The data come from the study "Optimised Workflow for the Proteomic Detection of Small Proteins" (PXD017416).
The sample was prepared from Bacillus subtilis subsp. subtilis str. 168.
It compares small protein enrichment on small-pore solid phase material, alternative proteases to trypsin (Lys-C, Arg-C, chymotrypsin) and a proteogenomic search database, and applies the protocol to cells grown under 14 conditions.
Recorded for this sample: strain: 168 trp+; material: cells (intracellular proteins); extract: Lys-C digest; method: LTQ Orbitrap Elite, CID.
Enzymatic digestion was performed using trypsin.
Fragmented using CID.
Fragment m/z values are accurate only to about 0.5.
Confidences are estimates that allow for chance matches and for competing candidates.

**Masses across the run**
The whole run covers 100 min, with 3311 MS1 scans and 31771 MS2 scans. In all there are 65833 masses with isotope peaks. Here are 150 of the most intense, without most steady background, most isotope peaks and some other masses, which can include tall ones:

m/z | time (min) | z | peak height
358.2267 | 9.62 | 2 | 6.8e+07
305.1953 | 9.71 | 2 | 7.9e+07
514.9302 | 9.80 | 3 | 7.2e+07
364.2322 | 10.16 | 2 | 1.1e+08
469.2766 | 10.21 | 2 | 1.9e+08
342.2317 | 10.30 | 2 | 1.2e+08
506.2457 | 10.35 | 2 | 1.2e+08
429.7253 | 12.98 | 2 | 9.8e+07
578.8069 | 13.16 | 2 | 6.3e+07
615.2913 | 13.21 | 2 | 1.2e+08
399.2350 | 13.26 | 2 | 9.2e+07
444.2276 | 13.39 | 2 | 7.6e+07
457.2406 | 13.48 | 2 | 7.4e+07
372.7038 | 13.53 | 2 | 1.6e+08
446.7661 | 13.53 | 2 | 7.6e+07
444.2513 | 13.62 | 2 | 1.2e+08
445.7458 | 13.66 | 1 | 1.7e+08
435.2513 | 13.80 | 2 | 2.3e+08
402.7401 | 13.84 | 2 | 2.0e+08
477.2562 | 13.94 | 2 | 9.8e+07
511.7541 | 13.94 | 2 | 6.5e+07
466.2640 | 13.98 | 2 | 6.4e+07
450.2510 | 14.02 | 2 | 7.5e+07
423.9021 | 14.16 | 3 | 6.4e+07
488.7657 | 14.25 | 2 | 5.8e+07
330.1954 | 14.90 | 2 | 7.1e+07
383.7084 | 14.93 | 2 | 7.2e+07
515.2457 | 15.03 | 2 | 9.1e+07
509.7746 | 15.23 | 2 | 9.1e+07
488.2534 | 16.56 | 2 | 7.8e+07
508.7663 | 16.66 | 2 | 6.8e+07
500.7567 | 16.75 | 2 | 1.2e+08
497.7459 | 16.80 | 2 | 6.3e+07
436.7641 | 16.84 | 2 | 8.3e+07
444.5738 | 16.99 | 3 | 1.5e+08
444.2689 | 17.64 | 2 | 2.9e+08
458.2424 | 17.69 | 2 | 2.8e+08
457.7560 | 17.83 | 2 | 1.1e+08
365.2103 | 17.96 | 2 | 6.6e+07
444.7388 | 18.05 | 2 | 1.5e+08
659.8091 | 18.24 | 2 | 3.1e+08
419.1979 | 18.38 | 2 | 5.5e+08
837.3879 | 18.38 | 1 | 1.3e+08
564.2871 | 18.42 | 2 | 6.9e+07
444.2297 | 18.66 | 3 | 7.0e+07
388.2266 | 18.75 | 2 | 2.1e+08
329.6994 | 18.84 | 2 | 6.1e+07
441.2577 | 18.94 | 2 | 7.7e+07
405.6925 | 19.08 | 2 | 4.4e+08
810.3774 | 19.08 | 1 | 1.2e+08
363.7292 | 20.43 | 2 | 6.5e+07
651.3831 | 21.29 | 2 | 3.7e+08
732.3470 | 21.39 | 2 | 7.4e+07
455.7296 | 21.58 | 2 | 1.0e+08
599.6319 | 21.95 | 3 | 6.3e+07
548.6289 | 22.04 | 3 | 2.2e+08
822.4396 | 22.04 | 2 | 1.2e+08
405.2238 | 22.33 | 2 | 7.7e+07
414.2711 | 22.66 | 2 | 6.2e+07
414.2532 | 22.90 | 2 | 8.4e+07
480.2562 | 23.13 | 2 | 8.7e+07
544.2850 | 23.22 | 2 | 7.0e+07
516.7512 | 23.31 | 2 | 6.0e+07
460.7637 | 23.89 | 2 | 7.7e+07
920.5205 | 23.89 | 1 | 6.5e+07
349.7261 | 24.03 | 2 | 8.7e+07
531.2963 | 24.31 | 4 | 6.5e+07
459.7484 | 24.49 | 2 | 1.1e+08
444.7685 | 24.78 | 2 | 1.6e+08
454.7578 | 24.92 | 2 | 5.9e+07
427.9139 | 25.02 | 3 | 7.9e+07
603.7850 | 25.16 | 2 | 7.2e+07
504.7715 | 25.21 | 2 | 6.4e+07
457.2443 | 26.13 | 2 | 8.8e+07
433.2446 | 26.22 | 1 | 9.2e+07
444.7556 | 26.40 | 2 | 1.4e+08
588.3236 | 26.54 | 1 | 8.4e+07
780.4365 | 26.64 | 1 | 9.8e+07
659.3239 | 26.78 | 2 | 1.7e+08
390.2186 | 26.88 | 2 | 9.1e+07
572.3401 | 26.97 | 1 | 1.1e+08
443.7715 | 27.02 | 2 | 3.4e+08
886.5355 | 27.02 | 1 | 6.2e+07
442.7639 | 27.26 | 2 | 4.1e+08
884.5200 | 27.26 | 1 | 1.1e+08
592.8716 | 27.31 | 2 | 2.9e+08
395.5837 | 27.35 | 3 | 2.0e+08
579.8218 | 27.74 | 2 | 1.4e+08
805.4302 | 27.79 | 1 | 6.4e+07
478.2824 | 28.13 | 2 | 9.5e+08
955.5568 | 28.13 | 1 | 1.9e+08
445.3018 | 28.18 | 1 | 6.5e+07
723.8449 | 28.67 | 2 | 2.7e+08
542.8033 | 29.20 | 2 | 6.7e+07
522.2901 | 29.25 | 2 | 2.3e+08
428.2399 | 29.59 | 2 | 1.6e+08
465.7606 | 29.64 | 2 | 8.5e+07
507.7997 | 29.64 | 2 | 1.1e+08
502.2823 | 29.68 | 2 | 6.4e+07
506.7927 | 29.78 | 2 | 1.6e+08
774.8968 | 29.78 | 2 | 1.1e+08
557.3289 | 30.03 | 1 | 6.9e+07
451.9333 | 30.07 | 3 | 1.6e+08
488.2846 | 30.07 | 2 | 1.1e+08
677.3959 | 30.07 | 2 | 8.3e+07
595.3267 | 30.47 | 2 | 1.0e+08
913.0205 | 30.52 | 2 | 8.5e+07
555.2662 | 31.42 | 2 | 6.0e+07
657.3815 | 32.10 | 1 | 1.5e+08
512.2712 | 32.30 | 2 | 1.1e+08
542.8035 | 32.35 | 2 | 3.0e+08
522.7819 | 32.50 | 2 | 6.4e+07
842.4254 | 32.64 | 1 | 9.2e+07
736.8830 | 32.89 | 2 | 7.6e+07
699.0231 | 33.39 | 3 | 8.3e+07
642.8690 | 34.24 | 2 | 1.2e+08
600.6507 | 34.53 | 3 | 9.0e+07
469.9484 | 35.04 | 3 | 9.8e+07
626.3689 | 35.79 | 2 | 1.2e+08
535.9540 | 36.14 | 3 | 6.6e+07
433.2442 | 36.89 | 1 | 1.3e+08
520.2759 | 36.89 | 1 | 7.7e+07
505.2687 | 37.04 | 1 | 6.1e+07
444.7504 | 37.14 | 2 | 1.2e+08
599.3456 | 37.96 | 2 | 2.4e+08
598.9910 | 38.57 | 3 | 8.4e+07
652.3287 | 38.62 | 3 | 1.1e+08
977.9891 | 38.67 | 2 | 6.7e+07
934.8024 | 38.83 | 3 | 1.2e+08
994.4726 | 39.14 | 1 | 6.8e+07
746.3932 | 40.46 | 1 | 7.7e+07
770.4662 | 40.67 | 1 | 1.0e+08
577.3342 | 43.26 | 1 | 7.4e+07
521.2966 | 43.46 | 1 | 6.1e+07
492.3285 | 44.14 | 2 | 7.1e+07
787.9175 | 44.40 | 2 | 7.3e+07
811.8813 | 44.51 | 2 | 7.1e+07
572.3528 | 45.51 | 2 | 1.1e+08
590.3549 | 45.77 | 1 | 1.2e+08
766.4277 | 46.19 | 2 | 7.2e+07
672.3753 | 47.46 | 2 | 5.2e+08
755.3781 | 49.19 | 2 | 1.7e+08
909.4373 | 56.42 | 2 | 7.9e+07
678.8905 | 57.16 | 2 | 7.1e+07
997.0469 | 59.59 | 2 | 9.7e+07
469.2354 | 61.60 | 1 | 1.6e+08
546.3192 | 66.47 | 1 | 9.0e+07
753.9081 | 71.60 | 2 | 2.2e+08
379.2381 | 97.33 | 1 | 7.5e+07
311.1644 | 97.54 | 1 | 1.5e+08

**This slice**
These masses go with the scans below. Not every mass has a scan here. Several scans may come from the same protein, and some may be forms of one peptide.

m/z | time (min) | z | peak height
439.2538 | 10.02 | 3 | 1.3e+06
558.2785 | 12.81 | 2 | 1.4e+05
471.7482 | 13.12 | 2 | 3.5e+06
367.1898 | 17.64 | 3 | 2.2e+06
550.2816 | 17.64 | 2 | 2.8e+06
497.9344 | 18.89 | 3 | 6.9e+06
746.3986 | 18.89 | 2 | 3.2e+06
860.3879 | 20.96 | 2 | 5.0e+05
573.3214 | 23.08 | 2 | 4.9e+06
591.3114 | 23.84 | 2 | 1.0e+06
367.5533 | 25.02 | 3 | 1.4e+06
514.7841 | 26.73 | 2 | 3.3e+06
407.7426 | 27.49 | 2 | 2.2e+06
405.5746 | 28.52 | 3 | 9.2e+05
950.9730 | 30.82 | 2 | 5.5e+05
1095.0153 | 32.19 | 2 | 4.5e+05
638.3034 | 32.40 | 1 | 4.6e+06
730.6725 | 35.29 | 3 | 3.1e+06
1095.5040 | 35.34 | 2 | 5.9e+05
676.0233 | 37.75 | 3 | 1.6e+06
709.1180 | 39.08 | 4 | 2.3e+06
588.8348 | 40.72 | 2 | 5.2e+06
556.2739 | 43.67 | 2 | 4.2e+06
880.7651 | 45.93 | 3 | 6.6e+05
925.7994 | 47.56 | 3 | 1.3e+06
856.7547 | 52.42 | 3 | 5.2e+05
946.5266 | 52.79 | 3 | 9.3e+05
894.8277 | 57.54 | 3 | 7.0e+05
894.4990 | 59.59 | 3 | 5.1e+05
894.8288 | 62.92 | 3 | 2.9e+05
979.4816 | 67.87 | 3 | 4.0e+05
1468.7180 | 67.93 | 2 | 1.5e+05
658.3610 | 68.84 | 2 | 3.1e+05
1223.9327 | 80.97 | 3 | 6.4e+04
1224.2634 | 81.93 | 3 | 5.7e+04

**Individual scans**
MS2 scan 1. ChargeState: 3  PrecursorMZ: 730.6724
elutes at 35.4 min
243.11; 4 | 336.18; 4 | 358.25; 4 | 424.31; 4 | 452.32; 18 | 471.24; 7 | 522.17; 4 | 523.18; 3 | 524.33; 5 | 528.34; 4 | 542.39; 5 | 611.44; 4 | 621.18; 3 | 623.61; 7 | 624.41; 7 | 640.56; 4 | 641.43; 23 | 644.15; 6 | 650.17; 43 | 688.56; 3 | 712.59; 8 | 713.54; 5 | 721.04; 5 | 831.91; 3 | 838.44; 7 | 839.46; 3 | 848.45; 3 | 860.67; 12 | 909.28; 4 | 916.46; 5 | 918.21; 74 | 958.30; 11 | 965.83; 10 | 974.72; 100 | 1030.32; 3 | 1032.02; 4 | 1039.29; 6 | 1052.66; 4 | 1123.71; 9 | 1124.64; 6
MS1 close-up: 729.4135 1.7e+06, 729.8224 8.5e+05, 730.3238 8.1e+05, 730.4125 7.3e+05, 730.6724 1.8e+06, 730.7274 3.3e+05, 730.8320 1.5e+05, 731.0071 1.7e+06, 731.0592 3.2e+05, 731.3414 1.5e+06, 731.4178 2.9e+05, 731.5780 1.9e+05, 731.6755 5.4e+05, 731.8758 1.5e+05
Best hit: LEIN(deam)GTDAEAERDVEGDVEK
Probability: 40%
Lower-ranked matches: none found
Peaks accounted for: 243.11 b2+ | 358.25 y3-NH3+ | 471.24 b4+ | 528.34 b5+ | 611.44 b6-H2O+ | 650.17 y18+++ | 688.56 y12++ | 831.91 y15++ | 860.67 y16++ | 916.46 a9+ | 918.21 y17++ | 958.30 b18++ | 965.83 y18-H2O++ or y18-NH3++ | 974.72 y18++ | 1039.29 y19++

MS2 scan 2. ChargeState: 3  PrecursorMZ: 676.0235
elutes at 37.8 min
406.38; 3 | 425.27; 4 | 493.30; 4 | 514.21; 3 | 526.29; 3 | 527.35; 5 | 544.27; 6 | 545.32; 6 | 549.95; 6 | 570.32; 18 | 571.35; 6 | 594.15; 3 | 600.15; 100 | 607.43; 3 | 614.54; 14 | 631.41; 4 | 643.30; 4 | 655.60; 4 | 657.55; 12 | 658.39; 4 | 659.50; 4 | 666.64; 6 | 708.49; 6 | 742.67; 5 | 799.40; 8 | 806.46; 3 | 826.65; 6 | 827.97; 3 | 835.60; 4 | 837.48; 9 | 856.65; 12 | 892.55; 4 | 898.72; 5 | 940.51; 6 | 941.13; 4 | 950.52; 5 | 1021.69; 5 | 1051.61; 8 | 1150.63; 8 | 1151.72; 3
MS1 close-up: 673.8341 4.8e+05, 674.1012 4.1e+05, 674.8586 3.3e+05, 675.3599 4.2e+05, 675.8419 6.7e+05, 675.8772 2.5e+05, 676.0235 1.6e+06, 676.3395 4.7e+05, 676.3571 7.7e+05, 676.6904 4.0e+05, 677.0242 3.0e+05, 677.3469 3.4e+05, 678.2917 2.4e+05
Best hit: IDARDIDEATDRVIAGPAK
Probability: 98%
Lower-ranked matches: none found
Peaks accounted for: 425.27 y5-H2O+ | 514.21 y10++ | 549.95 y11++ | 570.32 y16-H2O+++ | 600.15 y17+++ | 614.54 y12++ | 655.60 y7+ | 799.40 b7+ | 827.97 b15++ | 856.65 b16++ | 940.51 b18++

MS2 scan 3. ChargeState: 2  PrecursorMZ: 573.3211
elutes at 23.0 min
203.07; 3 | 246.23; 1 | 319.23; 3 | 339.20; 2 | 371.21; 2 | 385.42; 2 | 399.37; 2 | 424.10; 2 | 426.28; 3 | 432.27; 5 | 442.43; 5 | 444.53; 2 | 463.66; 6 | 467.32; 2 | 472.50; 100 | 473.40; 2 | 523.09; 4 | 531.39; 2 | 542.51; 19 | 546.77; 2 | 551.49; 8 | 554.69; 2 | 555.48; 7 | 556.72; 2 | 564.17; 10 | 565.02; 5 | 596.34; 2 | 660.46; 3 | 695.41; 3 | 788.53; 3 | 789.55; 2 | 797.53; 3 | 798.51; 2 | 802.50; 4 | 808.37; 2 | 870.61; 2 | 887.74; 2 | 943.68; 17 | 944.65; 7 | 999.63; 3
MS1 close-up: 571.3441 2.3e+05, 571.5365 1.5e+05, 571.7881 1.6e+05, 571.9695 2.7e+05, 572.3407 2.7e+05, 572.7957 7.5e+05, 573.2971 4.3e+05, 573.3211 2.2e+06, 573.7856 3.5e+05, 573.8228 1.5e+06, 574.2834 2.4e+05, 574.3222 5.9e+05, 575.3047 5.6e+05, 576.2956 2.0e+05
Best hit: TTPGLRMLEK
Probability: 99%
Lower-ranked matches: none found
Peaks accounted for: 203.07 b2+ | 339.20 b4-H2O+ | 442.43 a5+ | 472.50 y8++ | 523.09 y9++ | 564.17 parent-H2O++ | 870.61 b8+ | 943.68 y8+ | 944.65 y8+ M+1 | 999.63 b9+

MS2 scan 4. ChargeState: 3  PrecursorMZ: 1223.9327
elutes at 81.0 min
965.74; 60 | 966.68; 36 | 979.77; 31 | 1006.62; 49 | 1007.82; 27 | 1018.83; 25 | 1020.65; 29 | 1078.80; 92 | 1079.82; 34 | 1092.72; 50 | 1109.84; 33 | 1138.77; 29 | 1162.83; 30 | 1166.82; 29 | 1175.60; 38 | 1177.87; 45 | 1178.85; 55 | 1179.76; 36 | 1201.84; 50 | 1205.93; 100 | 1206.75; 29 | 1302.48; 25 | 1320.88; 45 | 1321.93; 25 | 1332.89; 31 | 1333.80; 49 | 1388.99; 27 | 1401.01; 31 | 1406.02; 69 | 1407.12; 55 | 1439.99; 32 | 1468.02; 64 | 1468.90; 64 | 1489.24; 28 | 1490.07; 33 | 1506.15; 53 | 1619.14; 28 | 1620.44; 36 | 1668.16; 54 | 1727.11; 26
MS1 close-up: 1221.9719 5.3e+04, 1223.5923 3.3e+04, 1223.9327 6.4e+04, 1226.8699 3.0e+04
Best hit: LLNHFFLEDIGTGDLTSQSIFGEQSC(cam)EAEIVAK isolated at M+1
Probability: 45%
Lower-ranked matches: LLN(deam)HFFLEDIGTGDLTSQSIFGEQSC(cam)EAEIVAK [5%]; LLNHFFLEDIGTGDLTSQ(deam)SIFGEQSC(cam)EAEIVAK [5%]
Peaks accounted for (best match): 1006.62 y9+ | 1007.82 y9+ M+1 | 1320.88 y12+ | 1321.93 y12+ M+1 | 1401.01 b12+ | 1468.02 y13+ | 1468.90 y13+ M+1 | 1620.44 b29++ | 1668.16 y15+

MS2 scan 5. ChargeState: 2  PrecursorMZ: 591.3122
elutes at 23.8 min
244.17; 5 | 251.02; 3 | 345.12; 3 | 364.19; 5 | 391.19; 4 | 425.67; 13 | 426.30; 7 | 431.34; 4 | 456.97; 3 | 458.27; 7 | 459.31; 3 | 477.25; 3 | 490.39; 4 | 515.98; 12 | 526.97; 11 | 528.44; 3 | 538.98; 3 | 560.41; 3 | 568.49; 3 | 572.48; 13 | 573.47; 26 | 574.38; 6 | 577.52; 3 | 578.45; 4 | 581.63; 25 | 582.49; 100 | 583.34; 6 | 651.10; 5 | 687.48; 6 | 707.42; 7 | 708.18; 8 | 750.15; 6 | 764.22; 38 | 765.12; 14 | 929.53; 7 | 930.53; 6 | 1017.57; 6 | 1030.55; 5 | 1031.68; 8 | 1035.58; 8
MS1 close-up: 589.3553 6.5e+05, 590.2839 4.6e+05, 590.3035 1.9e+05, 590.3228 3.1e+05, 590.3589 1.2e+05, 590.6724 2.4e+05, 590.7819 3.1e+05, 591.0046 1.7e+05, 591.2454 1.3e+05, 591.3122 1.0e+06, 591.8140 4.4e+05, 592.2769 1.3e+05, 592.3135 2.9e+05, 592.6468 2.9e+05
Best hit: ESDYLRGTLK
Probability: 90%
Lower-ranked matches: none found
Peaks accounted for: 425.67 y7++ | 477.25 b4-H2O+ | 526.97 y9++ | 582.49 parent-H2O++ | 687.48 y6+ | 764.22 b6+ | 765.12 b6+ M+1 | 1017.57 b9-H2O+

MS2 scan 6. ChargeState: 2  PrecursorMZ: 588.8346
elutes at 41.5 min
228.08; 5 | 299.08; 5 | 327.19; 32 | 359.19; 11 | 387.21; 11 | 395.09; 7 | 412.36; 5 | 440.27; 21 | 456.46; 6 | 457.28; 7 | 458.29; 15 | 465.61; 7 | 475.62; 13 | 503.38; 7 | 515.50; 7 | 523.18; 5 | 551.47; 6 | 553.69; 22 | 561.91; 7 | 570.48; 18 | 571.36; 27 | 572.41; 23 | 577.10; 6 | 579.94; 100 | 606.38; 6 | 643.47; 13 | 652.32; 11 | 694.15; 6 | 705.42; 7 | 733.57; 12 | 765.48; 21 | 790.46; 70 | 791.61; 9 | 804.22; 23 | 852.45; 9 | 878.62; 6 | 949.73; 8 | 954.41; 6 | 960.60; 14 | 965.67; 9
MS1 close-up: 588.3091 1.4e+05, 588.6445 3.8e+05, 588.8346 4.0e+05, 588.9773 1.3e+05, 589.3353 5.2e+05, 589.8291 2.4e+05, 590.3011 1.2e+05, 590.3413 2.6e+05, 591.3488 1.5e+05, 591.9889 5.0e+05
Best hit: SEGIFAGAAIIK
Probability: 99%
Lower-ranked matches: none found
Peaks accounted for: 359.19 a4+ | 387.21 b4+ | 515.50 y5+ | 572.41 y6+ | 579.94 parent-H2O++ | 643.47 y7+ | 705.42 a8+ | 790.46 y8+ | 791.61 y8+ M+1 | 960.60 y10+

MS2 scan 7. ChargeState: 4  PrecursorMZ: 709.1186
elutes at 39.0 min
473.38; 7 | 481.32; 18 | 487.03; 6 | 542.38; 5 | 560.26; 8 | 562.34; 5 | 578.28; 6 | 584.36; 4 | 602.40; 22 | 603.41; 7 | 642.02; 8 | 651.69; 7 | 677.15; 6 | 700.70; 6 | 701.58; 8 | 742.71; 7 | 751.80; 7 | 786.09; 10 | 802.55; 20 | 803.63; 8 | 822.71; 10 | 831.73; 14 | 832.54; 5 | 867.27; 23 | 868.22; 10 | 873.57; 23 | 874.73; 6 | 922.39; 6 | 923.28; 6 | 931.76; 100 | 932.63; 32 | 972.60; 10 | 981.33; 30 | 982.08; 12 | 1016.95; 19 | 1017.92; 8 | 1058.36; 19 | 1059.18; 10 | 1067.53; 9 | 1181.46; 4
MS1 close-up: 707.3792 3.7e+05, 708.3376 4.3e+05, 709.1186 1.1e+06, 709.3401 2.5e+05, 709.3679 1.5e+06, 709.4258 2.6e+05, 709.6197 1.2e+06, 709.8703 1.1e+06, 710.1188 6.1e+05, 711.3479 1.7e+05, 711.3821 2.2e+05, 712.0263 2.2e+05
Best hit: EIGQRVLDRFSEAC(cam)AEVATVETKPK
Probability: 99%
Lower-ranked matches: none found
Peaks accounted for: 473.38 y4+ | 487.03 y9++ | 602.40 y5+ | 603.41 y5+ M+1 | 642.02 y17+++ | 701.58 y6+ | 802.55 y7+ | 803.63 y7+ M+1 | 822.71 b14-H2O++ | 831.73 b14++ | 867.27 b15++ | 873.57 y8+ | 874.73 y8+ M+1 | 931.76 b16++ | 972.60 y9+ | 981.33 b17++ | 1016.95 b18++ | 1058.36 b19-H2O++

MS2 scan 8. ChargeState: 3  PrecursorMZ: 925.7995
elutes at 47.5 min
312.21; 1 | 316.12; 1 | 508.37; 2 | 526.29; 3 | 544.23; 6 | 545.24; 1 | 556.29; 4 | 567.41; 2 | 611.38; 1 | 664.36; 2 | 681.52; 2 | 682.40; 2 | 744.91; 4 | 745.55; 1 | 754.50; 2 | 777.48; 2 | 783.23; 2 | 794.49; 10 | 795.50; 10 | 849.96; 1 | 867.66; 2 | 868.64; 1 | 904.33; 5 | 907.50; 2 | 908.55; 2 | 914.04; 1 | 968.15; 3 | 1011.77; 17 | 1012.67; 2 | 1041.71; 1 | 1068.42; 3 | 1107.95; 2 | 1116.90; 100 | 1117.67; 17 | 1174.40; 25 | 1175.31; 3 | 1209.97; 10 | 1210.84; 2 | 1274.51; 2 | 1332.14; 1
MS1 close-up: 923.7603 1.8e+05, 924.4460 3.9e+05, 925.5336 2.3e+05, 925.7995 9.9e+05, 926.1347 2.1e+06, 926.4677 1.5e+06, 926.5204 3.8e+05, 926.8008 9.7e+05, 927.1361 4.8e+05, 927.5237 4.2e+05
Best hit: LDEADPISQNYFLEVSSPGAERPLK
Probability: 90%
Lower-ranked matches: none found
Peaks accounted for: 526.29 b5-H2O+ | 544.23 b5+ | 545.24 b5+ M+1 | 754.50 b7+ | 783.23 y21+++ | 904.33 y16++ | 968.15 y17++ | 1011.77 y18++ | 1068.42 y19++ | 1116.90 y20++ | 1174.40 y21++ | 1209.97 y22++ or b22++ | 1274.51 y23++

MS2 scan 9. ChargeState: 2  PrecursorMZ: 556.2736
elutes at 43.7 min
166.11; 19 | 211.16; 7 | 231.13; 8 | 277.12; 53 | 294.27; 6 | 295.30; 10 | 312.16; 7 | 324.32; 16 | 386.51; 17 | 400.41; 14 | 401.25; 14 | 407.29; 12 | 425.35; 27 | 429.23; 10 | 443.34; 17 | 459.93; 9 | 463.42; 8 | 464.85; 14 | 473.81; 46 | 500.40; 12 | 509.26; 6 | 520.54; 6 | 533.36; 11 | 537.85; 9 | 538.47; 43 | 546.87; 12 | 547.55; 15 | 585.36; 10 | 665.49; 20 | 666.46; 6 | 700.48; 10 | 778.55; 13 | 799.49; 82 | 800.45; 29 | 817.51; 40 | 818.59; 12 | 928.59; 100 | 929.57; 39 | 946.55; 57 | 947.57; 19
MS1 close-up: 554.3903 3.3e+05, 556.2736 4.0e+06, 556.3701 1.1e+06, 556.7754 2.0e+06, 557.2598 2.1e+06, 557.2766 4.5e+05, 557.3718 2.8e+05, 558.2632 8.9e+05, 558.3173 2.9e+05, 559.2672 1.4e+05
Best hit: EGFIRDVEF
Probability: 99%
Lower-ranked matches: none found
Peaks accounted for: 166.11 y1+ | 295.30 y2+ | 324.32 y5-H2O++ | 429.23 b4-H2O+ | 463.42 y7++ | 473.81 b8++ | 509.26 y4+ | 547.55 parent-H2O++ | 585.36 b5-H2O+ | 665.49 y5+ | 666.46 y5+ M+1 | 700.48 b6-H2O+ | 778.55 y6+ | 799.49 b7-H2O+ | 817.51 b7+ | 818.59 b7+ M+1 | 928.59 b8-H2O+ | 929.57 b8-H2O+ M+1 | 946.55 b8+ | 947.57 b8+ M+1

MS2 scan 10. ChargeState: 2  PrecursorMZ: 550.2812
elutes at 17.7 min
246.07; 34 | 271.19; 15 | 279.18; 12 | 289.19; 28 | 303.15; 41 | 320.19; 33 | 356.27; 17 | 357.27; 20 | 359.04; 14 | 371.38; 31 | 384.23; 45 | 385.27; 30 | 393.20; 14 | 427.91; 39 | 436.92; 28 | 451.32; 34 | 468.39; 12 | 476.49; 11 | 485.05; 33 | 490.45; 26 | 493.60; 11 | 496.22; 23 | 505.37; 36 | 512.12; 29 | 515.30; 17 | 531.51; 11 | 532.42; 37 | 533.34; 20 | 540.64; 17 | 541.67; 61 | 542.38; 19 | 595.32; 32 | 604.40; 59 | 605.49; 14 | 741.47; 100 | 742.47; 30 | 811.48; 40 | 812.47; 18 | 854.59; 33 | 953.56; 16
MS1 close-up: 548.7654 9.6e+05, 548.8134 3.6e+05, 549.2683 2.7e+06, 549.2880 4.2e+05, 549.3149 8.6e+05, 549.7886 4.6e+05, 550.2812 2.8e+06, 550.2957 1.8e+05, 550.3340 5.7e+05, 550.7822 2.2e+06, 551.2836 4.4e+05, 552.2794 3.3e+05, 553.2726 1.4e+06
Best hit: MNIHVTDAAK
Probability: 99%
Lower-ranked matches: none found
Peaks accounted for: 246.07 b2+ | 271.19 y3-H2O+ | 289.19 y3+ | 371.38 y7++ | 427.91 y8++ | 468.39 a4+ or b9-H2O++ | 485.05 y9++ | 496.22 b4+ | 505.37 y5+ | 541.67 parent-H2O++ | 595.32 b5+ | 604.40 y6+ | 605.49 y6+ M+1 | 741.47 y7+ | 742.47 y7+ M+1 | 811.48 b7+ | 812.47 b7+ M+1 | 854.59 y8+ | 953.56 b9+

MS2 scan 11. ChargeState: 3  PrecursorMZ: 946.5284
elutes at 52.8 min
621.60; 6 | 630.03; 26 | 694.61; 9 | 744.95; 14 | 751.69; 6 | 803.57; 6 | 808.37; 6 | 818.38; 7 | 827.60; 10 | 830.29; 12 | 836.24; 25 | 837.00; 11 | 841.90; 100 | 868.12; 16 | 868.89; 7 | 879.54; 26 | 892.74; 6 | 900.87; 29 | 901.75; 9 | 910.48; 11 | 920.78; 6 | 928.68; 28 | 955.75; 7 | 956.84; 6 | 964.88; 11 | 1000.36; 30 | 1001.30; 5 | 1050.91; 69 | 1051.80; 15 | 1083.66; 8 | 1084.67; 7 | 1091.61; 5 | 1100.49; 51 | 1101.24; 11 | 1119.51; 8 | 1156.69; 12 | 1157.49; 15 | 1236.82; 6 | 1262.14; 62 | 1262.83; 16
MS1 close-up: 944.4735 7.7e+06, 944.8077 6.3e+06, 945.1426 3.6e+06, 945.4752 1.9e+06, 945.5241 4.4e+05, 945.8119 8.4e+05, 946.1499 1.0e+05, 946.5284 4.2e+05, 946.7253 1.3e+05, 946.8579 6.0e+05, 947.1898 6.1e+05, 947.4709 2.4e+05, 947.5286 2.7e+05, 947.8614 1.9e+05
Best hit: TTLPLLVTAQQGLNEPRYPSLPGIMK
Probability: 99%
Lower-ranked matches: none found
Peaks accounted for: 630.03 y11++ | 694.61 y12++ | 751.69 y13++ | 827.60 y15-H2O++ | 841.90 y23+++ | 879.54 y24+++ | 900.87 y16++ | 910.48 b9+ | 964.88 y17++ | 1000.36 y18++ | 1050.91 y19++ | 1100.49 y20++ | 1156.69 y21++ | 1262.14 y23++

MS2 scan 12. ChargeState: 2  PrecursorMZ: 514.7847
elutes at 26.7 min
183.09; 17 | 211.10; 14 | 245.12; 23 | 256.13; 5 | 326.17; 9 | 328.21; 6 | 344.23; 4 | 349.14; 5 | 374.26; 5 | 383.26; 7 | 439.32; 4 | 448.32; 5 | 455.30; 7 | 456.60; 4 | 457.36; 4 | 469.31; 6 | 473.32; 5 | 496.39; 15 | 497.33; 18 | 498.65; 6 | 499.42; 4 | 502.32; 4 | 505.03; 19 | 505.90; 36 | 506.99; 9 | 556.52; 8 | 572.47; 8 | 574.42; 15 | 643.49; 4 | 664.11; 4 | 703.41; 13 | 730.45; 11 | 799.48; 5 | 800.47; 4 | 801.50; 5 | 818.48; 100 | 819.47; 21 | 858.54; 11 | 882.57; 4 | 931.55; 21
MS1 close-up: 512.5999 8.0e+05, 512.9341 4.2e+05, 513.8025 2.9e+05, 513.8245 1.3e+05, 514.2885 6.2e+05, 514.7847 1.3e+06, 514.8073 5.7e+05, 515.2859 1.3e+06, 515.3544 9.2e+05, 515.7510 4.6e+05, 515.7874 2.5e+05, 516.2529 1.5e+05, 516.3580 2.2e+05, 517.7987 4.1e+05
Best hit: PLDETVNLK
Probability: 99%
Lower-ranked matches: none found
Peaks accounted for: 183.09 a2+ | 211.10 b2+ | 326.17 b3+ | 374.26 y3+ | 473.32 y4+ | 505.90 parent-H2O++ | 574.42 y5+ | 703.41 y6+ | 801.50 y7-NH3+ | 818.48 y7+ | 819.47 y7+ M+1 | 882.57 b8+ | 931.55 y8+

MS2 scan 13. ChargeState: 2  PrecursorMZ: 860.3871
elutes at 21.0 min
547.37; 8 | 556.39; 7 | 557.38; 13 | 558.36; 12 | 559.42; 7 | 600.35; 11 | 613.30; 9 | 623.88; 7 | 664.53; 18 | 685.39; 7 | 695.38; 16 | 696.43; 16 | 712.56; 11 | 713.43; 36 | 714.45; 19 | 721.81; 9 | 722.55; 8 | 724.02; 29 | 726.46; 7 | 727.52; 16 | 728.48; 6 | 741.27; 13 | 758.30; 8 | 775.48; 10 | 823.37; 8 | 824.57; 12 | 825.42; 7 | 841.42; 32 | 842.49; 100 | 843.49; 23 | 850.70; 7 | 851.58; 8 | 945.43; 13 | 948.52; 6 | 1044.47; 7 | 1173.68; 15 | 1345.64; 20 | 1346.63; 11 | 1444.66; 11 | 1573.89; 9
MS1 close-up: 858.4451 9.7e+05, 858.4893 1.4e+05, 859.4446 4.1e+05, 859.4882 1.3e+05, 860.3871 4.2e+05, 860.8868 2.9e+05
Best hit: GTDAEAERDVEGDVEK
Probability: 99%
Lower-ranked matches: none found
Peaks accounted for: 547.37 y5+ | 623.88 y11++ | 724.02 y13++ | 775.48 y7+ | 851.58 parent-H2O++ | 945.43 b9+ | 1044.47 b10+ | 1173.68 b11+ | 1345.64 b13+ | 1346.63 b13+ M+1 | 1444.66 b14+

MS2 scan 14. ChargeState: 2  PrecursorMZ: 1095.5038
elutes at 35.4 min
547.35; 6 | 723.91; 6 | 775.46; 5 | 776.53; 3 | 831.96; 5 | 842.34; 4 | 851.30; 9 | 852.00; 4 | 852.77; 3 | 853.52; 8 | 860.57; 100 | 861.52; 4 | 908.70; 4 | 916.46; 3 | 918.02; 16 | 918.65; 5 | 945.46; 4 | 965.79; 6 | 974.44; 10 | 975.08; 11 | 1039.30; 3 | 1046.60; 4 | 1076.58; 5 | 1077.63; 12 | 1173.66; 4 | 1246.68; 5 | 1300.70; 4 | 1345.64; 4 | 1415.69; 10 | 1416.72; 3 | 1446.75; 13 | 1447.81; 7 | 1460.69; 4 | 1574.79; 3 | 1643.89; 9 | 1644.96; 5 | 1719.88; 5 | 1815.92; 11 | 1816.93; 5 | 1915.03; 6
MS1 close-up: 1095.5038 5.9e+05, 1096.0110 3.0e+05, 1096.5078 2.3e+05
Against scan 13, the neutral mass is about 470.23 Da heavier. Shared peaks include scan 13's y5+, y7+ and y13++. Shifted by that mass: that scan's b9+ to 1415.69 (b13+ here), b11+ to 1643.89 (b15+ here), b13+ to 1815.92 (b17+ here), b14+ to 1915.03 (b18+ here).
Best hit: LEIN(deam)GTDAEAERDVEGDVEK
Probability: 99%
Lower-ranked matches: none found
Peaks accounted for: 547.35 y5+ | 723.91 y13++ | 775.46 y7+ | 831.96 y15++ | 851.30 b16++ or y16-H2O++ | 860.57 y16++ | 916.46 a9+ | 918.02 y17++ | 974.44 y18++ | 1039.30 y19++ | 1046.60 y9+ | 1246.68 y11+ | 1300.70 b12+ | 1415.69 b13+ | 1416.72 b13+ M+1 | 1446.75 y13+ | 1447.81 y13+ M+1 | 1643.89 b15+ | 1719.88 y16+ | 1815.92 b17+ | 1915.03 b18+

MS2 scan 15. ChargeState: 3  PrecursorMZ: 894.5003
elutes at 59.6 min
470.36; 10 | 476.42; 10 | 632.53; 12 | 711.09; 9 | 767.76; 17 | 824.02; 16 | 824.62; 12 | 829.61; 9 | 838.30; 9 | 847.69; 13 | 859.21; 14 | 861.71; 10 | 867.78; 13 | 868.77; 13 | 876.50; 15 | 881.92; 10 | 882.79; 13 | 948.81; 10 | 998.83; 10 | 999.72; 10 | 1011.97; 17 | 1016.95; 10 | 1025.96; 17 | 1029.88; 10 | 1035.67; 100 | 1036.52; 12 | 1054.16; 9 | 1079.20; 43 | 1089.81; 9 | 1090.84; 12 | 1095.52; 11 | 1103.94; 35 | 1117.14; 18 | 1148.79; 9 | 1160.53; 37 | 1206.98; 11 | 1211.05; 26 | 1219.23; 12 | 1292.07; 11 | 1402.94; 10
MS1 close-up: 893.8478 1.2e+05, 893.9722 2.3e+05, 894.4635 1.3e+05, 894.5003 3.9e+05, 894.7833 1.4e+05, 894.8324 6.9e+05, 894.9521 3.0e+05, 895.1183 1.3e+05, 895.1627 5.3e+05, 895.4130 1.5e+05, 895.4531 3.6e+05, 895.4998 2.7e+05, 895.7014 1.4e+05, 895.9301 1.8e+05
Best hit: SNEVPRVLNGLGIAIISTSQGVLTDK
Probability: 90%
Lower-ranked matches: none found
Peaks accounted for: 476.42 y4+ | 632.53 y6+ | 711.09 b14++ | 767.76 b15++ | 824.02 b16++ | 829.61 y8-H2O+ | 847.69 y8+ | 867.78 b17++ | 948.81 y9+ | 1025.96 b20++ | 1035.67 y10+ | 1036.52 y10+ M+1 | 1054.16 b21++ | 1103.94 b22++ | 1148.79 y11+ | 1160.53 b23++ | 1211.05 b24++ | 1402.94 b14-H2O+

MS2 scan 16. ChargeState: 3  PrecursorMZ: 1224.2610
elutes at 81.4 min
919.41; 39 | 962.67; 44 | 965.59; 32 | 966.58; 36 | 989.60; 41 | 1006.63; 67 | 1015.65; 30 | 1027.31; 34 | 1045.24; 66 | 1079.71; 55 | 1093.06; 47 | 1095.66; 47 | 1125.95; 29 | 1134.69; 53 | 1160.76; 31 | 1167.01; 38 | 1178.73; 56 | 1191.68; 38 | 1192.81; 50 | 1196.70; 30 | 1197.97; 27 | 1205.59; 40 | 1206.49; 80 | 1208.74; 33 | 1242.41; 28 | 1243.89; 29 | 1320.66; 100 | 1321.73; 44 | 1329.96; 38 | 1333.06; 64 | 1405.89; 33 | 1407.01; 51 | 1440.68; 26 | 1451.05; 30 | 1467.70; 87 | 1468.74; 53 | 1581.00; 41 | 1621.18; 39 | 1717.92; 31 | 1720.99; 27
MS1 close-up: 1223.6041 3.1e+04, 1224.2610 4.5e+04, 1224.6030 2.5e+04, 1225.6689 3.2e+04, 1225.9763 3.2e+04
Best hit: LLN(deam)HFFLEDIGTGDLTSQSIFGEQSC(cam)EAEIVAK isolated at M+1
Probability: 75%
Lower-ranked matches: LLNHFFLEDIGTGDLTSQ(deam)SIFGEQSC(cam)EAEIVAK isolated at M+1 [10%]
Peaks accounted for (best match): 919.41 y8+ | 1006.63 y9+ | 1015.65 b8+ | 1125.95 y21-H2O++ | 1134.69 y10+ | 1243.89 b10+ | 1320.66 y12+ | 1321.73 y12+ M+1 | 1333.06 b24++ | 1467.70 y13+ | 1468.74 y13+ M+1 | 1581.00 y14+ | 1621.18 b29++

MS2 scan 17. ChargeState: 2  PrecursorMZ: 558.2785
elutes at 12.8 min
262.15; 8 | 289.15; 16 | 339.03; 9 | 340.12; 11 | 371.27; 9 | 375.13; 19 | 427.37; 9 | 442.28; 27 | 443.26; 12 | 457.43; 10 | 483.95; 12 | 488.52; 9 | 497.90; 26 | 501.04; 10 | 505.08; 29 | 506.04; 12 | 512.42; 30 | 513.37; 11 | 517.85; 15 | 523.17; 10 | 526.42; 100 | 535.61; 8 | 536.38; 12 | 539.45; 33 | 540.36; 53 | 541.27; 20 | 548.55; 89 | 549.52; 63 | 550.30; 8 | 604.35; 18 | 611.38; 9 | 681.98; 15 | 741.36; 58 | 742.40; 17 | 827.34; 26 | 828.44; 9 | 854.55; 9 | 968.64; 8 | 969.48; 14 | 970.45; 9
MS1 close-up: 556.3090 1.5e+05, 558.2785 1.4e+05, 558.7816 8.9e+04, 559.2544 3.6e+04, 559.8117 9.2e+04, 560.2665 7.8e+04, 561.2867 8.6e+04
Relative to scan 10, the neutral mass is about 15.99 Da heavier. The peaks in common include scan 10's y3+, y6+, y7+, y7++ and y8+. Shifted by that mass: that scan's b2+ to 262.15, b5+ to 611.38, b7+ to 827.34, b9+ to 969.48.
Best hit: M(ox)NIHVTDAAK
Probability: 99%
Lower-ranked matches: none found
Peaks accounted for: 262.15 b2+ | 289.15 y3+ | 371.27 y7++ | 375.13 b3+ | 604.35 y6+ | 611.38 b5+ | 741.36 y7+ | 742.40 y7+ M+1 | 827.34 b7+ | 828.44 b7+ M+1 | 854.55 y8+ | 968.64 y9+ | 969.48 b9+ | 970.45 b9+ M+1

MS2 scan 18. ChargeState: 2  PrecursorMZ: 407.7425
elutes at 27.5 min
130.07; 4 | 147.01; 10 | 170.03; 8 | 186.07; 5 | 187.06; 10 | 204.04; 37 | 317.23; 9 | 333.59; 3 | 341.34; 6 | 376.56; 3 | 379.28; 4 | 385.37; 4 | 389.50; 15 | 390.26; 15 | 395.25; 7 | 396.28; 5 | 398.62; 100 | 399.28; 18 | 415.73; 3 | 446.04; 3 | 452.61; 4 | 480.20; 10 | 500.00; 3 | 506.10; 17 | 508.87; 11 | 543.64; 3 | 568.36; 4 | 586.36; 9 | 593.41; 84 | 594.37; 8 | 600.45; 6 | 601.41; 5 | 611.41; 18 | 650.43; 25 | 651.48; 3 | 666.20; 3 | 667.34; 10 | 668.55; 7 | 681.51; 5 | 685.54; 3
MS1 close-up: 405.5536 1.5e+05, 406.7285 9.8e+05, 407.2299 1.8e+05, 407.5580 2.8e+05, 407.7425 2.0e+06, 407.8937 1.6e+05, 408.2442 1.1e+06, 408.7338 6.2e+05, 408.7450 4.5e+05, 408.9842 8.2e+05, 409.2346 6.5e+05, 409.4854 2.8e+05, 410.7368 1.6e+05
Best hit: EVRLIGQ
Probability: 99%
Lower-ranked matches: none found
Peaks accounted for: 130.07 y1-NH3+ | 147.01 y1+ | 186.07 y2-H2O+ | 187.06 y2-NH3+ | 204.04 y2+ | 317.23 y3+ | 385.37 b3+ | 398.62 parent-H2O++ | 480.20 b4-H2O+ | 568.36 y5-H2O+ | 586.36 y5+ | 593.41 b5-H2O+ | 611.41 b5+ | 650.43 b6-H2O+ | 685.54 y6+

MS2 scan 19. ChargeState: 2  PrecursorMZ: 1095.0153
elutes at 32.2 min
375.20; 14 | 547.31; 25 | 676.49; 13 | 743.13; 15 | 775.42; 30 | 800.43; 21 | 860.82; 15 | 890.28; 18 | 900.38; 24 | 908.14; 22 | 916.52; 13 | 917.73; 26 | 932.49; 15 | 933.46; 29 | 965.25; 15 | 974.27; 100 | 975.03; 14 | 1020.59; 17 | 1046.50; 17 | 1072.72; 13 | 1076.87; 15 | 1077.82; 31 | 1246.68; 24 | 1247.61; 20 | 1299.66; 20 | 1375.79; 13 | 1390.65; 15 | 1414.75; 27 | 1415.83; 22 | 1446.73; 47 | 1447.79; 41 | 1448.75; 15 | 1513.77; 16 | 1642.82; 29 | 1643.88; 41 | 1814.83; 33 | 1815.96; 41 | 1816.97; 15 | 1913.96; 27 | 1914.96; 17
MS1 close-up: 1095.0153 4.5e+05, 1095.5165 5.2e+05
Relative to scan 14, this peptide measures about 0.98 Da lighter. The peaks in common include scan 14's y5+, y7+, y9+, y11+, y13+, y17++ and y18++.
Best hit: LEINGTDAEAERDVEGDVEK
Probability: 99%
Lower-ranked matches: none found
Peaks accounted for: 375.20 y3+ | 547.31 y5+ | 676.49 y6+ | 775.42 y7+ | 890.28 y8+ | 908.14 b17++ | 917.73 y17++ | 974.27 y18++ | 1046.50 y9+ | 1246.68 y11+ | 1247.61 y11+ M+1 | 1299.66 b12+ | 1375.79 y12+ | 1414.75 b13+ | 1415.83 b13+ M+1 | 1446.73 y13+ | 1447.79 y13+ M+1 | 1513.77 b14+ | 1642.82 b15+ | 1814.83 b17+ | 1913.96 b18+ | 1914.96 b18+ M+1

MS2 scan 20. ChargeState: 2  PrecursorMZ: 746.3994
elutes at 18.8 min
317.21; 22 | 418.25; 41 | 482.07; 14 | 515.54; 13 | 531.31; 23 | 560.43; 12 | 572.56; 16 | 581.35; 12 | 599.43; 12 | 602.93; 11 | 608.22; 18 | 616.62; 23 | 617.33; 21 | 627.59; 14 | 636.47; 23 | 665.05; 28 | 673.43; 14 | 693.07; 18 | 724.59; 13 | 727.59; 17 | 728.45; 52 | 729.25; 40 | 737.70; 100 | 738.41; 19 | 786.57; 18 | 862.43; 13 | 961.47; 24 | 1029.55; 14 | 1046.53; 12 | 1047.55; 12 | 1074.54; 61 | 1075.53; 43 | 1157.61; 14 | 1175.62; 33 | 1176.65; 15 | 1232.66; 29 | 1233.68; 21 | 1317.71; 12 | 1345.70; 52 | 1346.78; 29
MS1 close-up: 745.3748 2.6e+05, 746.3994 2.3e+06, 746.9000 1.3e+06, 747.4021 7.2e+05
Best hit: YGQNNERVITGLK
Probability: 99%
Lower-ranked matches: none found
Peaks accounted for: 317.21 y3+ | 418.25 y4+ | 515.54 y9++ | 531.31 y5+ | 572.56 y10++ | 636.47 y11++ | 665.05 y12++ | 673.43 b12++ | 737.70 parent-H2O++ | 786.57 y7+ | 862.43 b7+ | 961.47 b8+ | 1029.55 y9+ | 1046.53 a9+ | 1074.54 b9+ | 1075.53 b9+ M+1 | 1157.61 b10-H2O+ | 1175.62 b10+ | 1176.65 b10+ M+1 | 1232.66 b11+ | 1233.68 b11+ M+1 | 1317.71 a12+ | 1345.70 b12+ | 1346.78 b12+ M+1

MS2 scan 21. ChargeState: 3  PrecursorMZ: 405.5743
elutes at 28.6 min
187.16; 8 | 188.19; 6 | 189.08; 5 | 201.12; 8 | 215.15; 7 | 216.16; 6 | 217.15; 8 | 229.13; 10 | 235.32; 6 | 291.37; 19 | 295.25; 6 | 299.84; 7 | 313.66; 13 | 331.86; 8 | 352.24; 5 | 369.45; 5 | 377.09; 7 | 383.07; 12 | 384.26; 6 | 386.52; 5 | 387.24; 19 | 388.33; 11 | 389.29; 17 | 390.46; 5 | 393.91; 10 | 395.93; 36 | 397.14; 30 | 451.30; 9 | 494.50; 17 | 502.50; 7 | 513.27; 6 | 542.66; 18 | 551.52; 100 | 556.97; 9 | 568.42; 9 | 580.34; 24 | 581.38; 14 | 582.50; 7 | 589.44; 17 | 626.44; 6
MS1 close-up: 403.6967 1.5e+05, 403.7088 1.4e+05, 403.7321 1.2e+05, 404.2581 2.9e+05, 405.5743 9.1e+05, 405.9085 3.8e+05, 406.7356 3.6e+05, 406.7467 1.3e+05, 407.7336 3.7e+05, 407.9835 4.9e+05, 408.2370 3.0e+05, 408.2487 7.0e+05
Best hit: INRLESLIEK
Probability: 99%
Lower-ranked matches: none found
Peaks accounted for: 295.25 y5++ | 313.66 b5++ | 389.29 y3+ | 390.46 y3+ M+1 | 494.50 y8++ | 502.50 y4+ | 551.52 y9++ | 589.44 y5+ | 626.44 b5+

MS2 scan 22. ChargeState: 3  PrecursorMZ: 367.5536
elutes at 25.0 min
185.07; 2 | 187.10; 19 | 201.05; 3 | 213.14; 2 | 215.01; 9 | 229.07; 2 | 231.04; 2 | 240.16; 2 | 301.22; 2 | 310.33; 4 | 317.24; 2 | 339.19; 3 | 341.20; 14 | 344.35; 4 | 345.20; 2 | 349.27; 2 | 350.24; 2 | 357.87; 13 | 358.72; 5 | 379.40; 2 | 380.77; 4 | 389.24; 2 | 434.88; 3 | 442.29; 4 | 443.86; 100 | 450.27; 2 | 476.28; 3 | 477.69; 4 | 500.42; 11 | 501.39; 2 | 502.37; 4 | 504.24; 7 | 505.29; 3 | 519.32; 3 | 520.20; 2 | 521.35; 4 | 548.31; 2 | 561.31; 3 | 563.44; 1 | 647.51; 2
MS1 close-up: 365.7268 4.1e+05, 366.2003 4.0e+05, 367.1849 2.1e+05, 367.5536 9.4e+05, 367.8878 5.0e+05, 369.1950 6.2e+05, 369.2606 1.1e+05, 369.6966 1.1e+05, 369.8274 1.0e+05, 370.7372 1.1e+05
Best hit: TIERFLPPK
Probability: 99%
Lower-ranked matches: none found
Peaks accounted for: 187.10 a2+ | 215.01 b2+ | 341.20 y3+ | 344.35 b3+ | 380.77 b6++ | 443.86 y7++ | 500.42 b4+ or y8++ | 647.51 b5+

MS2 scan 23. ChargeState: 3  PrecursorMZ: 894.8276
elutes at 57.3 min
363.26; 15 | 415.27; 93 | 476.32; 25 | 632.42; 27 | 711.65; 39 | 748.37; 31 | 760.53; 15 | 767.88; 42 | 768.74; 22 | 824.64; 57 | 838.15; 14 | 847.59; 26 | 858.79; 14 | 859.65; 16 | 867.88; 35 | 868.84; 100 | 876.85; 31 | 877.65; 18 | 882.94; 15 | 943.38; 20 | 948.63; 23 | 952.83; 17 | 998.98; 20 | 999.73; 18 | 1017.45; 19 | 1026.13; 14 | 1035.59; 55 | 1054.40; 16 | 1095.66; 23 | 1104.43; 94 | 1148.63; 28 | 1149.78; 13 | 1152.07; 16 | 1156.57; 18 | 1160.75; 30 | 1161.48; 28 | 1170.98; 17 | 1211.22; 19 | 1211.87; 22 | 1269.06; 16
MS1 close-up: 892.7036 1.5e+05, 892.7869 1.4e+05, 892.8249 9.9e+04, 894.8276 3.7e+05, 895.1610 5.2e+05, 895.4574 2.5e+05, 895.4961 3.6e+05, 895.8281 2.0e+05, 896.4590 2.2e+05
Relative to scan 15, this peptide measures about 0.98 Da heavier. Shared peaks include that scan's b23++, b24++, y4+, y6+, y8+, y9+, y10+ and y11+.
Best hit: SNEVPRVLN(deam)GLGIAIISTSQGVLTDK
Probability: 65%
Lower-ranked matches: SN(deam)EVPRVLNGLGIAIISTSQGVLTDK [15%]
Positional isomers that this scan does not fully resolve.
Peaks accounted for (best match): 363.26 y3+ | 476.32 y4+ | 632.42 y6+ | 711.65 b14++ | 760.53 y7+ | 767.88 b15++ | 824.64 b16++ | 847.59 y8+ | 867.88 b17++ | 948.63 y9+ | 1026.13 b20++ | 1035.59 y10+ | 1104.43 b22++ | 1148.63 y11+ | 1149.78 y11+ M+1 | 1160.75 b23++ | 1211.22 b24++ | 1269.06 b25++

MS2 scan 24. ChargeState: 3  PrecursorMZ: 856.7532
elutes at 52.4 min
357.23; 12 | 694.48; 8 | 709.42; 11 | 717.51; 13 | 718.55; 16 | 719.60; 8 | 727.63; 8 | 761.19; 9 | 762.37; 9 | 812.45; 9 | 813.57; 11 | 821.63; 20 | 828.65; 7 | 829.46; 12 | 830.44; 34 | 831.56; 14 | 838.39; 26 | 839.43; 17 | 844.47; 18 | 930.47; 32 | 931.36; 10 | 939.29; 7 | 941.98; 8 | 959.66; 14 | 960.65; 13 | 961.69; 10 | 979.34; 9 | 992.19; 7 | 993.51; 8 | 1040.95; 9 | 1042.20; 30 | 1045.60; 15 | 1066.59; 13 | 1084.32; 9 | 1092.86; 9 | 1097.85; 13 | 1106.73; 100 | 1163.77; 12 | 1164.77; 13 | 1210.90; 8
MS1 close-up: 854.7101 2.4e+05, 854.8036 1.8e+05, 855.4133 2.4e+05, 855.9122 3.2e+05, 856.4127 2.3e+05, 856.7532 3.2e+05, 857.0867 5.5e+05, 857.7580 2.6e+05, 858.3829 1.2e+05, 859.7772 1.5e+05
Best hit: KPLEELELDDLDLDEEDAEPKL
Probability: 60%
Lower-ranked matches: none found
Peaks accounted for: 357.23 y3+ | 762.37 b13++ | 930.47 y8+ | 931.36 y8+ M+1 | 1042.20 b18++ or y18-H2O++ | 1045.60 y9+ | 1106.73 b19++

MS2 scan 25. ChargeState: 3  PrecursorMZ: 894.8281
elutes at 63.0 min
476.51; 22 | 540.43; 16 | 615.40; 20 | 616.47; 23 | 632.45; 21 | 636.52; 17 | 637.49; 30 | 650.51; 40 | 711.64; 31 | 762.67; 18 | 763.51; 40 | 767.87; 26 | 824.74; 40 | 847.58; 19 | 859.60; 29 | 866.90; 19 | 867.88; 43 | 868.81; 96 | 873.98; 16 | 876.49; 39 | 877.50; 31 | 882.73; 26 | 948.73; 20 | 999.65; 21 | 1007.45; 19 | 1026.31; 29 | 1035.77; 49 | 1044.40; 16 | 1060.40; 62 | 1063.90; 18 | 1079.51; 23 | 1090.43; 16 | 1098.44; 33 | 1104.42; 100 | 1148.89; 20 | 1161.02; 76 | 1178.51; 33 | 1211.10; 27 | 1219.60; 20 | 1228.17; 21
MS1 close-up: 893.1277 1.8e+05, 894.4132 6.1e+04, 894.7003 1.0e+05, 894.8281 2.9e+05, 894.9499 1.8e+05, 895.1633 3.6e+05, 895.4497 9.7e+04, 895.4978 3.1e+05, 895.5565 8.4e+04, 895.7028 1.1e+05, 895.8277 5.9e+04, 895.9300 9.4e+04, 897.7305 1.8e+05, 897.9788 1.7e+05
Best hit: SNEVPRVLN(deam)GLGIAIISTSQGVLTDK
Probability: 30%
Lower-ranked matches: SN(deam)EVPRVLNGLGIAIISTSQGVLTDK [5%]
Positional isomers that this scan does not fully resolve.
Peaks accounted for (best match): 476.51 y4+ | 632.45 y6+ | 711.64 b14++ | 824.74 b16++ | 847.58 y8+ | 948.73 y9+ | 1026.31 b20++ | 1035.77 y10+ | 1104.42 b22++ | 1148.89 y11+ | 1161.02 b23++

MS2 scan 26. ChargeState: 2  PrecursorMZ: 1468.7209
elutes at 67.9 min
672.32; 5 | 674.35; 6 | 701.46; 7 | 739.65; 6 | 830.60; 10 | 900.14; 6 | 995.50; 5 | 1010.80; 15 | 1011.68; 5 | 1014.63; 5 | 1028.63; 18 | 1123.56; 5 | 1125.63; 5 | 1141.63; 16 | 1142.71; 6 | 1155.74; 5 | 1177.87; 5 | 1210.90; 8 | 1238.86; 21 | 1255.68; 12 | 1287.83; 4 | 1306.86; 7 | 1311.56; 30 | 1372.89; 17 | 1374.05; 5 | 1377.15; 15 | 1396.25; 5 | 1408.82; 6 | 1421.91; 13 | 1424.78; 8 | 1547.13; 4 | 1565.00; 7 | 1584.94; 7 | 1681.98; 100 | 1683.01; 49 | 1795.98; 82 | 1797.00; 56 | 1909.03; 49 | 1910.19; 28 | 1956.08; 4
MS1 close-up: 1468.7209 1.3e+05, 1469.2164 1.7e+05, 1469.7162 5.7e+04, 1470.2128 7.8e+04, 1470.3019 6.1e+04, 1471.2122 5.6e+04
Best hit: IQDDGAEWIINPYDEYAIEEAIQLK
Probability: 90%
Lower-ranked matches: none found
Peaks accounted for: 830.60 y7+ | 1014.63 y9+ | 1028.63 b9+ | 1123.56 b10-H2O+ | 1141.63 b10+ | 1142.71 b10+ M+1 | 1177.87 y10+ | 1238.86 b11-NH3+ | 1255.68 b11+ | 1306.86 y11+ | 1421.91 y12+ | 1584.94 y13+ | 1681.98 y14+ | 1683.01 y14+ M+1 | 1795.98 y15+ | 1797.00 y15+ M+1 | 1909.03 y16+ | 1910.19 y16+ M+1

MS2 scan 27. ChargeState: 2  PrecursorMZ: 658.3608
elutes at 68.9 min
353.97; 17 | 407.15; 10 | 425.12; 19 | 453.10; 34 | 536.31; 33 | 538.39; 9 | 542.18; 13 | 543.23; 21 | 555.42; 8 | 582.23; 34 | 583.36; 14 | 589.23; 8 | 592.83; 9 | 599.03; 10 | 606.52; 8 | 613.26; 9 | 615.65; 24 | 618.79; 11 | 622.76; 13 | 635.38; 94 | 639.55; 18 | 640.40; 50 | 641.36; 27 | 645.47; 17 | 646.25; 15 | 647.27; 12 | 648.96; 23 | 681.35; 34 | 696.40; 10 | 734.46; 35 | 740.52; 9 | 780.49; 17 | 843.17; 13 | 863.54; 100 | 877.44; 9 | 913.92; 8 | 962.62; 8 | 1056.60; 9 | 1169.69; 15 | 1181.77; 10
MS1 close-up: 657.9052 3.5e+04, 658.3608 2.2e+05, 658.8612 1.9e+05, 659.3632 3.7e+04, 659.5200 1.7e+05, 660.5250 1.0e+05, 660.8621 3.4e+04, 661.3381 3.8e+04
Best hit: (pyro)-QELVEVVEFLK
Probability: 99%
Lower-ranked matches: none found
Peaks accounted for: 407.15 y3+ | 453.10 b4+ | 536.31 y4+ | 538.39 y9++ | 582.23 b5+ | 583.36 b5+ M+1 | 635.38 y5+ | 681.35 b6+ | 734.46 y6+ | 780.49 b7+ | 863.54 y7+ | 962.62 y8+ | 1056.60 b9+ | 1169.69 b10+

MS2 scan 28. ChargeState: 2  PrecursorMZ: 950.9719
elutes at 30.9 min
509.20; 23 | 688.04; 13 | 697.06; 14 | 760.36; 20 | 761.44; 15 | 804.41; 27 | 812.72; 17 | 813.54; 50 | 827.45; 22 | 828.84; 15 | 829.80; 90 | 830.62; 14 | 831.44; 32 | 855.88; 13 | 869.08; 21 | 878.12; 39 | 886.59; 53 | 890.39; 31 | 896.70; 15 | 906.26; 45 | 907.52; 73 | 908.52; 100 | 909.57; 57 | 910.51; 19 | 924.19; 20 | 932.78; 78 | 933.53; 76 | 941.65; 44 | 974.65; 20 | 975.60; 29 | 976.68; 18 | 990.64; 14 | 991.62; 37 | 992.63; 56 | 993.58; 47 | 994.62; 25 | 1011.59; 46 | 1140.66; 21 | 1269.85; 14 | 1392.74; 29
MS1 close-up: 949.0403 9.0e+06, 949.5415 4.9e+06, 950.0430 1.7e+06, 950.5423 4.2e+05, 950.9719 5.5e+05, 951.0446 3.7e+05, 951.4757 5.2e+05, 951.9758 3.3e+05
Best hit: EVRLSPTIDEHDFNTK
Probability: 90%
Lower-ranked matches: none found
Peaks accounted for: 509.20 y4+ | 697.06 b12++ | 827.45 b14++ | 878.12 b15++ | 886.59 y15++ | 890.39 y7+ | 896.70 b8+ | 1011.59 b9+ | 1140.66 b10+ | 1392.74 b12+

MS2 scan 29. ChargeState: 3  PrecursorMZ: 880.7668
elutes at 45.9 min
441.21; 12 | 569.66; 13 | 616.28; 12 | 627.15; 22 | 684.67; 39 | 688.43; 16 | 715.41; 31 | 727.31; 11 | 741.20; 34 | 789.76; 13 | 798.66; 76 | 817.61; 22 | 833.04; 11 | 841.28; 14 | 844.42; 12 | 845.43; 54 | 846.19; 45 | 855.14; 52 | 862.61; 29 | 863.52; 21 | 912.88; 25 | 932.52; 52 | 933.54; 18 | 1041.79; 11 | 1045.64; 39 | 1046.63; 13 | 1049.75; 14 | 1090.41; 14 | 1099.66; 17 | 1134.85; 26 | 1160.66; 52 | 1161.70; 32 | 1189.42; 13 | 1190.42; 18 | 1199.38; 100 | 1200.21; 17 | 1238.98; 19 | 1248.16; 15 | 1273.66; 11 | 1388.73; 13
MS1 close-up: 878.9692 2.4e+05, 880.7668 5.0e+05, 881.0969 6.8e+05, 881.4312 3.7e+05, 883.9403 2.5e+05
Best hit: KKPLEELE(cam)LDDLDLDEEDAEPK
Probability: 15%
Lower-ranked matches: KKPLEE(cam)LELDDLDLDEEDAEPK [15%]; KKPLE(cam)ELELDDLDLDEEDAEPK [15%]; KKPLEELELD(cam)DLDLDEEDAEPK [10%]
Positional isomers that this scan does not fully resolve.
Peaks accounted for (best match): 569.66 b9++ | 627.15 b10++ | 684.67 b11++ | 688.43 y6+ | 741.20 b12++ | 789.76 b13-H2O++ | 798.66 b13++ | 817.61 y7+ | 855.14 b14++ | 912.88 b15++ | 932.52 y8+ | 933.54 y8+ M+1 | 1041.79 b17++ | 1045.64 y9+ | 1046.63 y9+ M+1 | 1090.41 b18-H2O++ | 1134.85 b19++ | 1160.66 y10+ | 1161.70 y10+ M+1 | 1190.42 b20-H2O++ | 1199.38 b20++ | 1273.66 y11+ | 1388.73 y12+

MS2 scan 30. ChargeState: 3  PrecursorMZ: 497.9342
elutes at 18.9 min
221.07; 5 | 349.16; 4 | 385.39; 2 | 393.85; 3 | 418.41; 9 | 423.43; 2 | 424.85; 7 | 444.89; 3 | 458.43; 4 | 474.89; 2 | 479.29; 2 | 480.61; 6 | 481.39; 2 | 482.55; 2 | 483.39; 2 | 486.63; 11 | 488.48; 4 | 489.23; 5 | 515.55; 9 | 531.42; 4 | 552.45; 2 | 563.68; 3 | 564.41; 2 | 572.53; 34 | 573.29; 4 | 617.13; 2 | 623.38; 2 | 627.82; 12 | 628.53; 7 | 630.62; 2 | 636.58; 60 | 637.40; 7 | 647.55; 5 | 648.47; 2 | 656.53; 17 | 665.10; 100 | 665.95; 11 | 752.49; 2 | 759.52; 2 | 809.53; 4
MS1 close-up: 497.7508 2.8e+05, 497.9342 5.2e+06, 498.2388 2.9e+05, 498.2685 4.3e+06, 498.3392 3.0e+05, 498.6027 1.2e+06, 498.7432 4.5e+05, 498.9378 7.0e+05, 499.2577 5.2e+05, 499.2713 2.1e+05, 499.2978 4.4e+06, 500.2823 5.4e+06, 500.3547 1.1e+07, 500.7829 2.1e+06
The same neutral mass as scan 20, in a different charge state and at about the same time. Shared peaks include that scan's y4+, y5+, y9++, y10++, y11++ and y12++.
Best hit: YGQNNERVITGLK
Probability: 99%
Lower-ranked matches: none found
Peaks accounted for: 221.07 b2+ | 349.16 b3+ | 393.85 y7++ | 418.41 y4+ | 458.43 y8++ | 515.55 y9++ | 531.42 y5+ | 572.53 y10++ | 617.13 b11++ | 627.82 y11-H2O++ or y11-NH3++ | 636.58 y11++ | 665.10 y12++

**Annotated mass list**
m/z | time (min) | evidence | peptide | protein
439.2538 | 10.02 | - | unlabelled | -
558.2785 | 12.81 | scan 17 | M(ox)NIHVTDAAK | yqkB
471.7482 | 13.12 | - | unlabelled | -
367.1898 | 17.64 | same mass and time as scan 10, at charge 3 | MNIHVTDAAK | yqkB
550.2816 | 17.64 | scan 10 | MNIHVTDAAK | yqkB
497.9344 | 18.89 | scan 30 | YGQNNERVITGLK | rpsH
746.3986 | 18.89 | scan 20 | YGQNNERVITGLK | rpsH
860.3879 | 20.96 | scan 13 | GTDAEAERDVEGDVEK | etfB
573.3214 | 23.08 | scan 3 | TTPGLRMLEK | nadC
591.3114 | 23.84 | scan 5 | ESDYLRGTLK | cysI
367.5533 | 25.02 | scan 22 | TIERFLPPK | etfB
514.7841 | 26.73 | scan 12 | PLDETVNLK | ftsH
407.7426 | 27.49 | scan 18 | EVRLIGQ | infC
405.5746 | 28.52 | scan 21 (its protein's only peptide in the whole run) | INRLESLIEK | yydB (rests on one peptide)
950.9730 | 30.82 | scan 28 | EVRLSPTIDEHDFNTK | infC
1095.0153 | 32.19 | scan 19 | LEINGTDAEAERDVEGDVEK | etfB
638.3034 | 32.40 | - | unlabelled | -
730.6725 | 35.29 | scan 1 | LEIN(deam)GTDAEAERDVEGDVEK (only a guess) | etfB, if the peptide is right
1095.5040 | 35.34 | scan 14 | LEIN(deam)GTDAEAERDVEGDVEK | etfB
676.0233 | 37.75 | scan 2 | IDARDIDEATDRVIAGPAK | ftsH
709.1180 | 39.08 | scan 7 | EIGQRVLDRFSEAC(cam)AEVATVETKPK | infC
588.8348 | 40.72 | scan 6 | SEGIFAGAAIIK | nadC
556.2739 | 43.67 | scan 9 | EGFIRDVEF | rpsH
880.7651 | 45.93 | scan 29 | KKPLEELE(cam)LDDLDLDEEDAEPK (only a guess) | etfB, if the peptide is right
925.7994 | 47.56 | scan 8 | LDEADPISQNYFLEVSSPGAERPLK | rimP
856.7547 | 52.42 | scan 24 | KPLEELELDDLDLDEEDAEPKL (uncertain) | etfB, if the peptide is right
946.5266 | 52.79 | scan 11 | TTLPLLVTAQQGLNEPRYPSLPGIMK | etfB
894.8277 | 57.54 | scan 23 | SNEVPRVLN(deam)GLGIAIISTSQGVLTDK (site uncertain) | rpsH
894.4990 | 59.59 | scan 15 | SNEVPRVLNGLGIAIISTSQGVLTDK | rpsH
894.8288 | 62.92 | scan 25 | SNEVPRVLN(deam)GLGIAIISTSQGVLTDK (only a guess) | rpsH, if the peptide is right
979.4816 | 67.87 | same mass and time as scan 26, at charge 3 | IQDDGAEWIINPYDEYAIEEAIQLK | etfB
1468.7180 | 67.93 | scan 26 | IQDDGAEWIINPYDEYAIEEAIQLK | etfB
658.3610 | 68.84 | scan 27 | (pyro)-QELVEVVEFLK | ftsH
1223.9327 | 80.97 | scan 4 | LLNHFFLEDIGTGDLTSQSIFGEQSC(cam)EAEIVAK isolated at M+1 (only a guess) | nadC, if the peptide is right
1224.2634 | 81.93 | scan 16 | LLN(deam)HFFLEDIGTGDLTSQSIFGEQSC(cam)EAEIVAK isolated at M+1 (uncertain) | nadC

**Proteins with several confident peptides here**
- Scans 2, 12 and 27: 3 peptides of ATP-dependent zinc metalloprotease FtsH (ftsH, P37476). These scans cover residues 171-181, 348-356 and 389-407 of its 637 residues.
- Scans 3, 6 and 16: 3 peptides of Probable nicotinate-nucleotide pyrophosphorylase [carboxylating] (nadC, P39666). These scans cover residues 9-53 and 132-141 of its 289 residues. Scan 4 may belong here too.
- Scans 7, 18 and 28: 3 peptides of Translation initiation factor IF-3 (infC, P55872). These scans cover residues 16-22, 88-103 and 132-156 of its 173 residues.
- Scans 9, 15, 20, 23 and 30: 3 peptides of Small ribosomal subunit protein uS8 (rpsH, P12879). These scans cover residues 43-51, 66-78 and 91-116 of its 132 residues. Scan 25 may belong here too.
- Scans 11, 13, 14, 19, 22 and 26: 5 peptides of Electron transfer flavoprotein subunit beta (etfB, P94550). These scans cover residues 24-48, 146-165, 168-193 and 220-228 of its 257 residues. Scans 1, 24 and 29 may belong here too.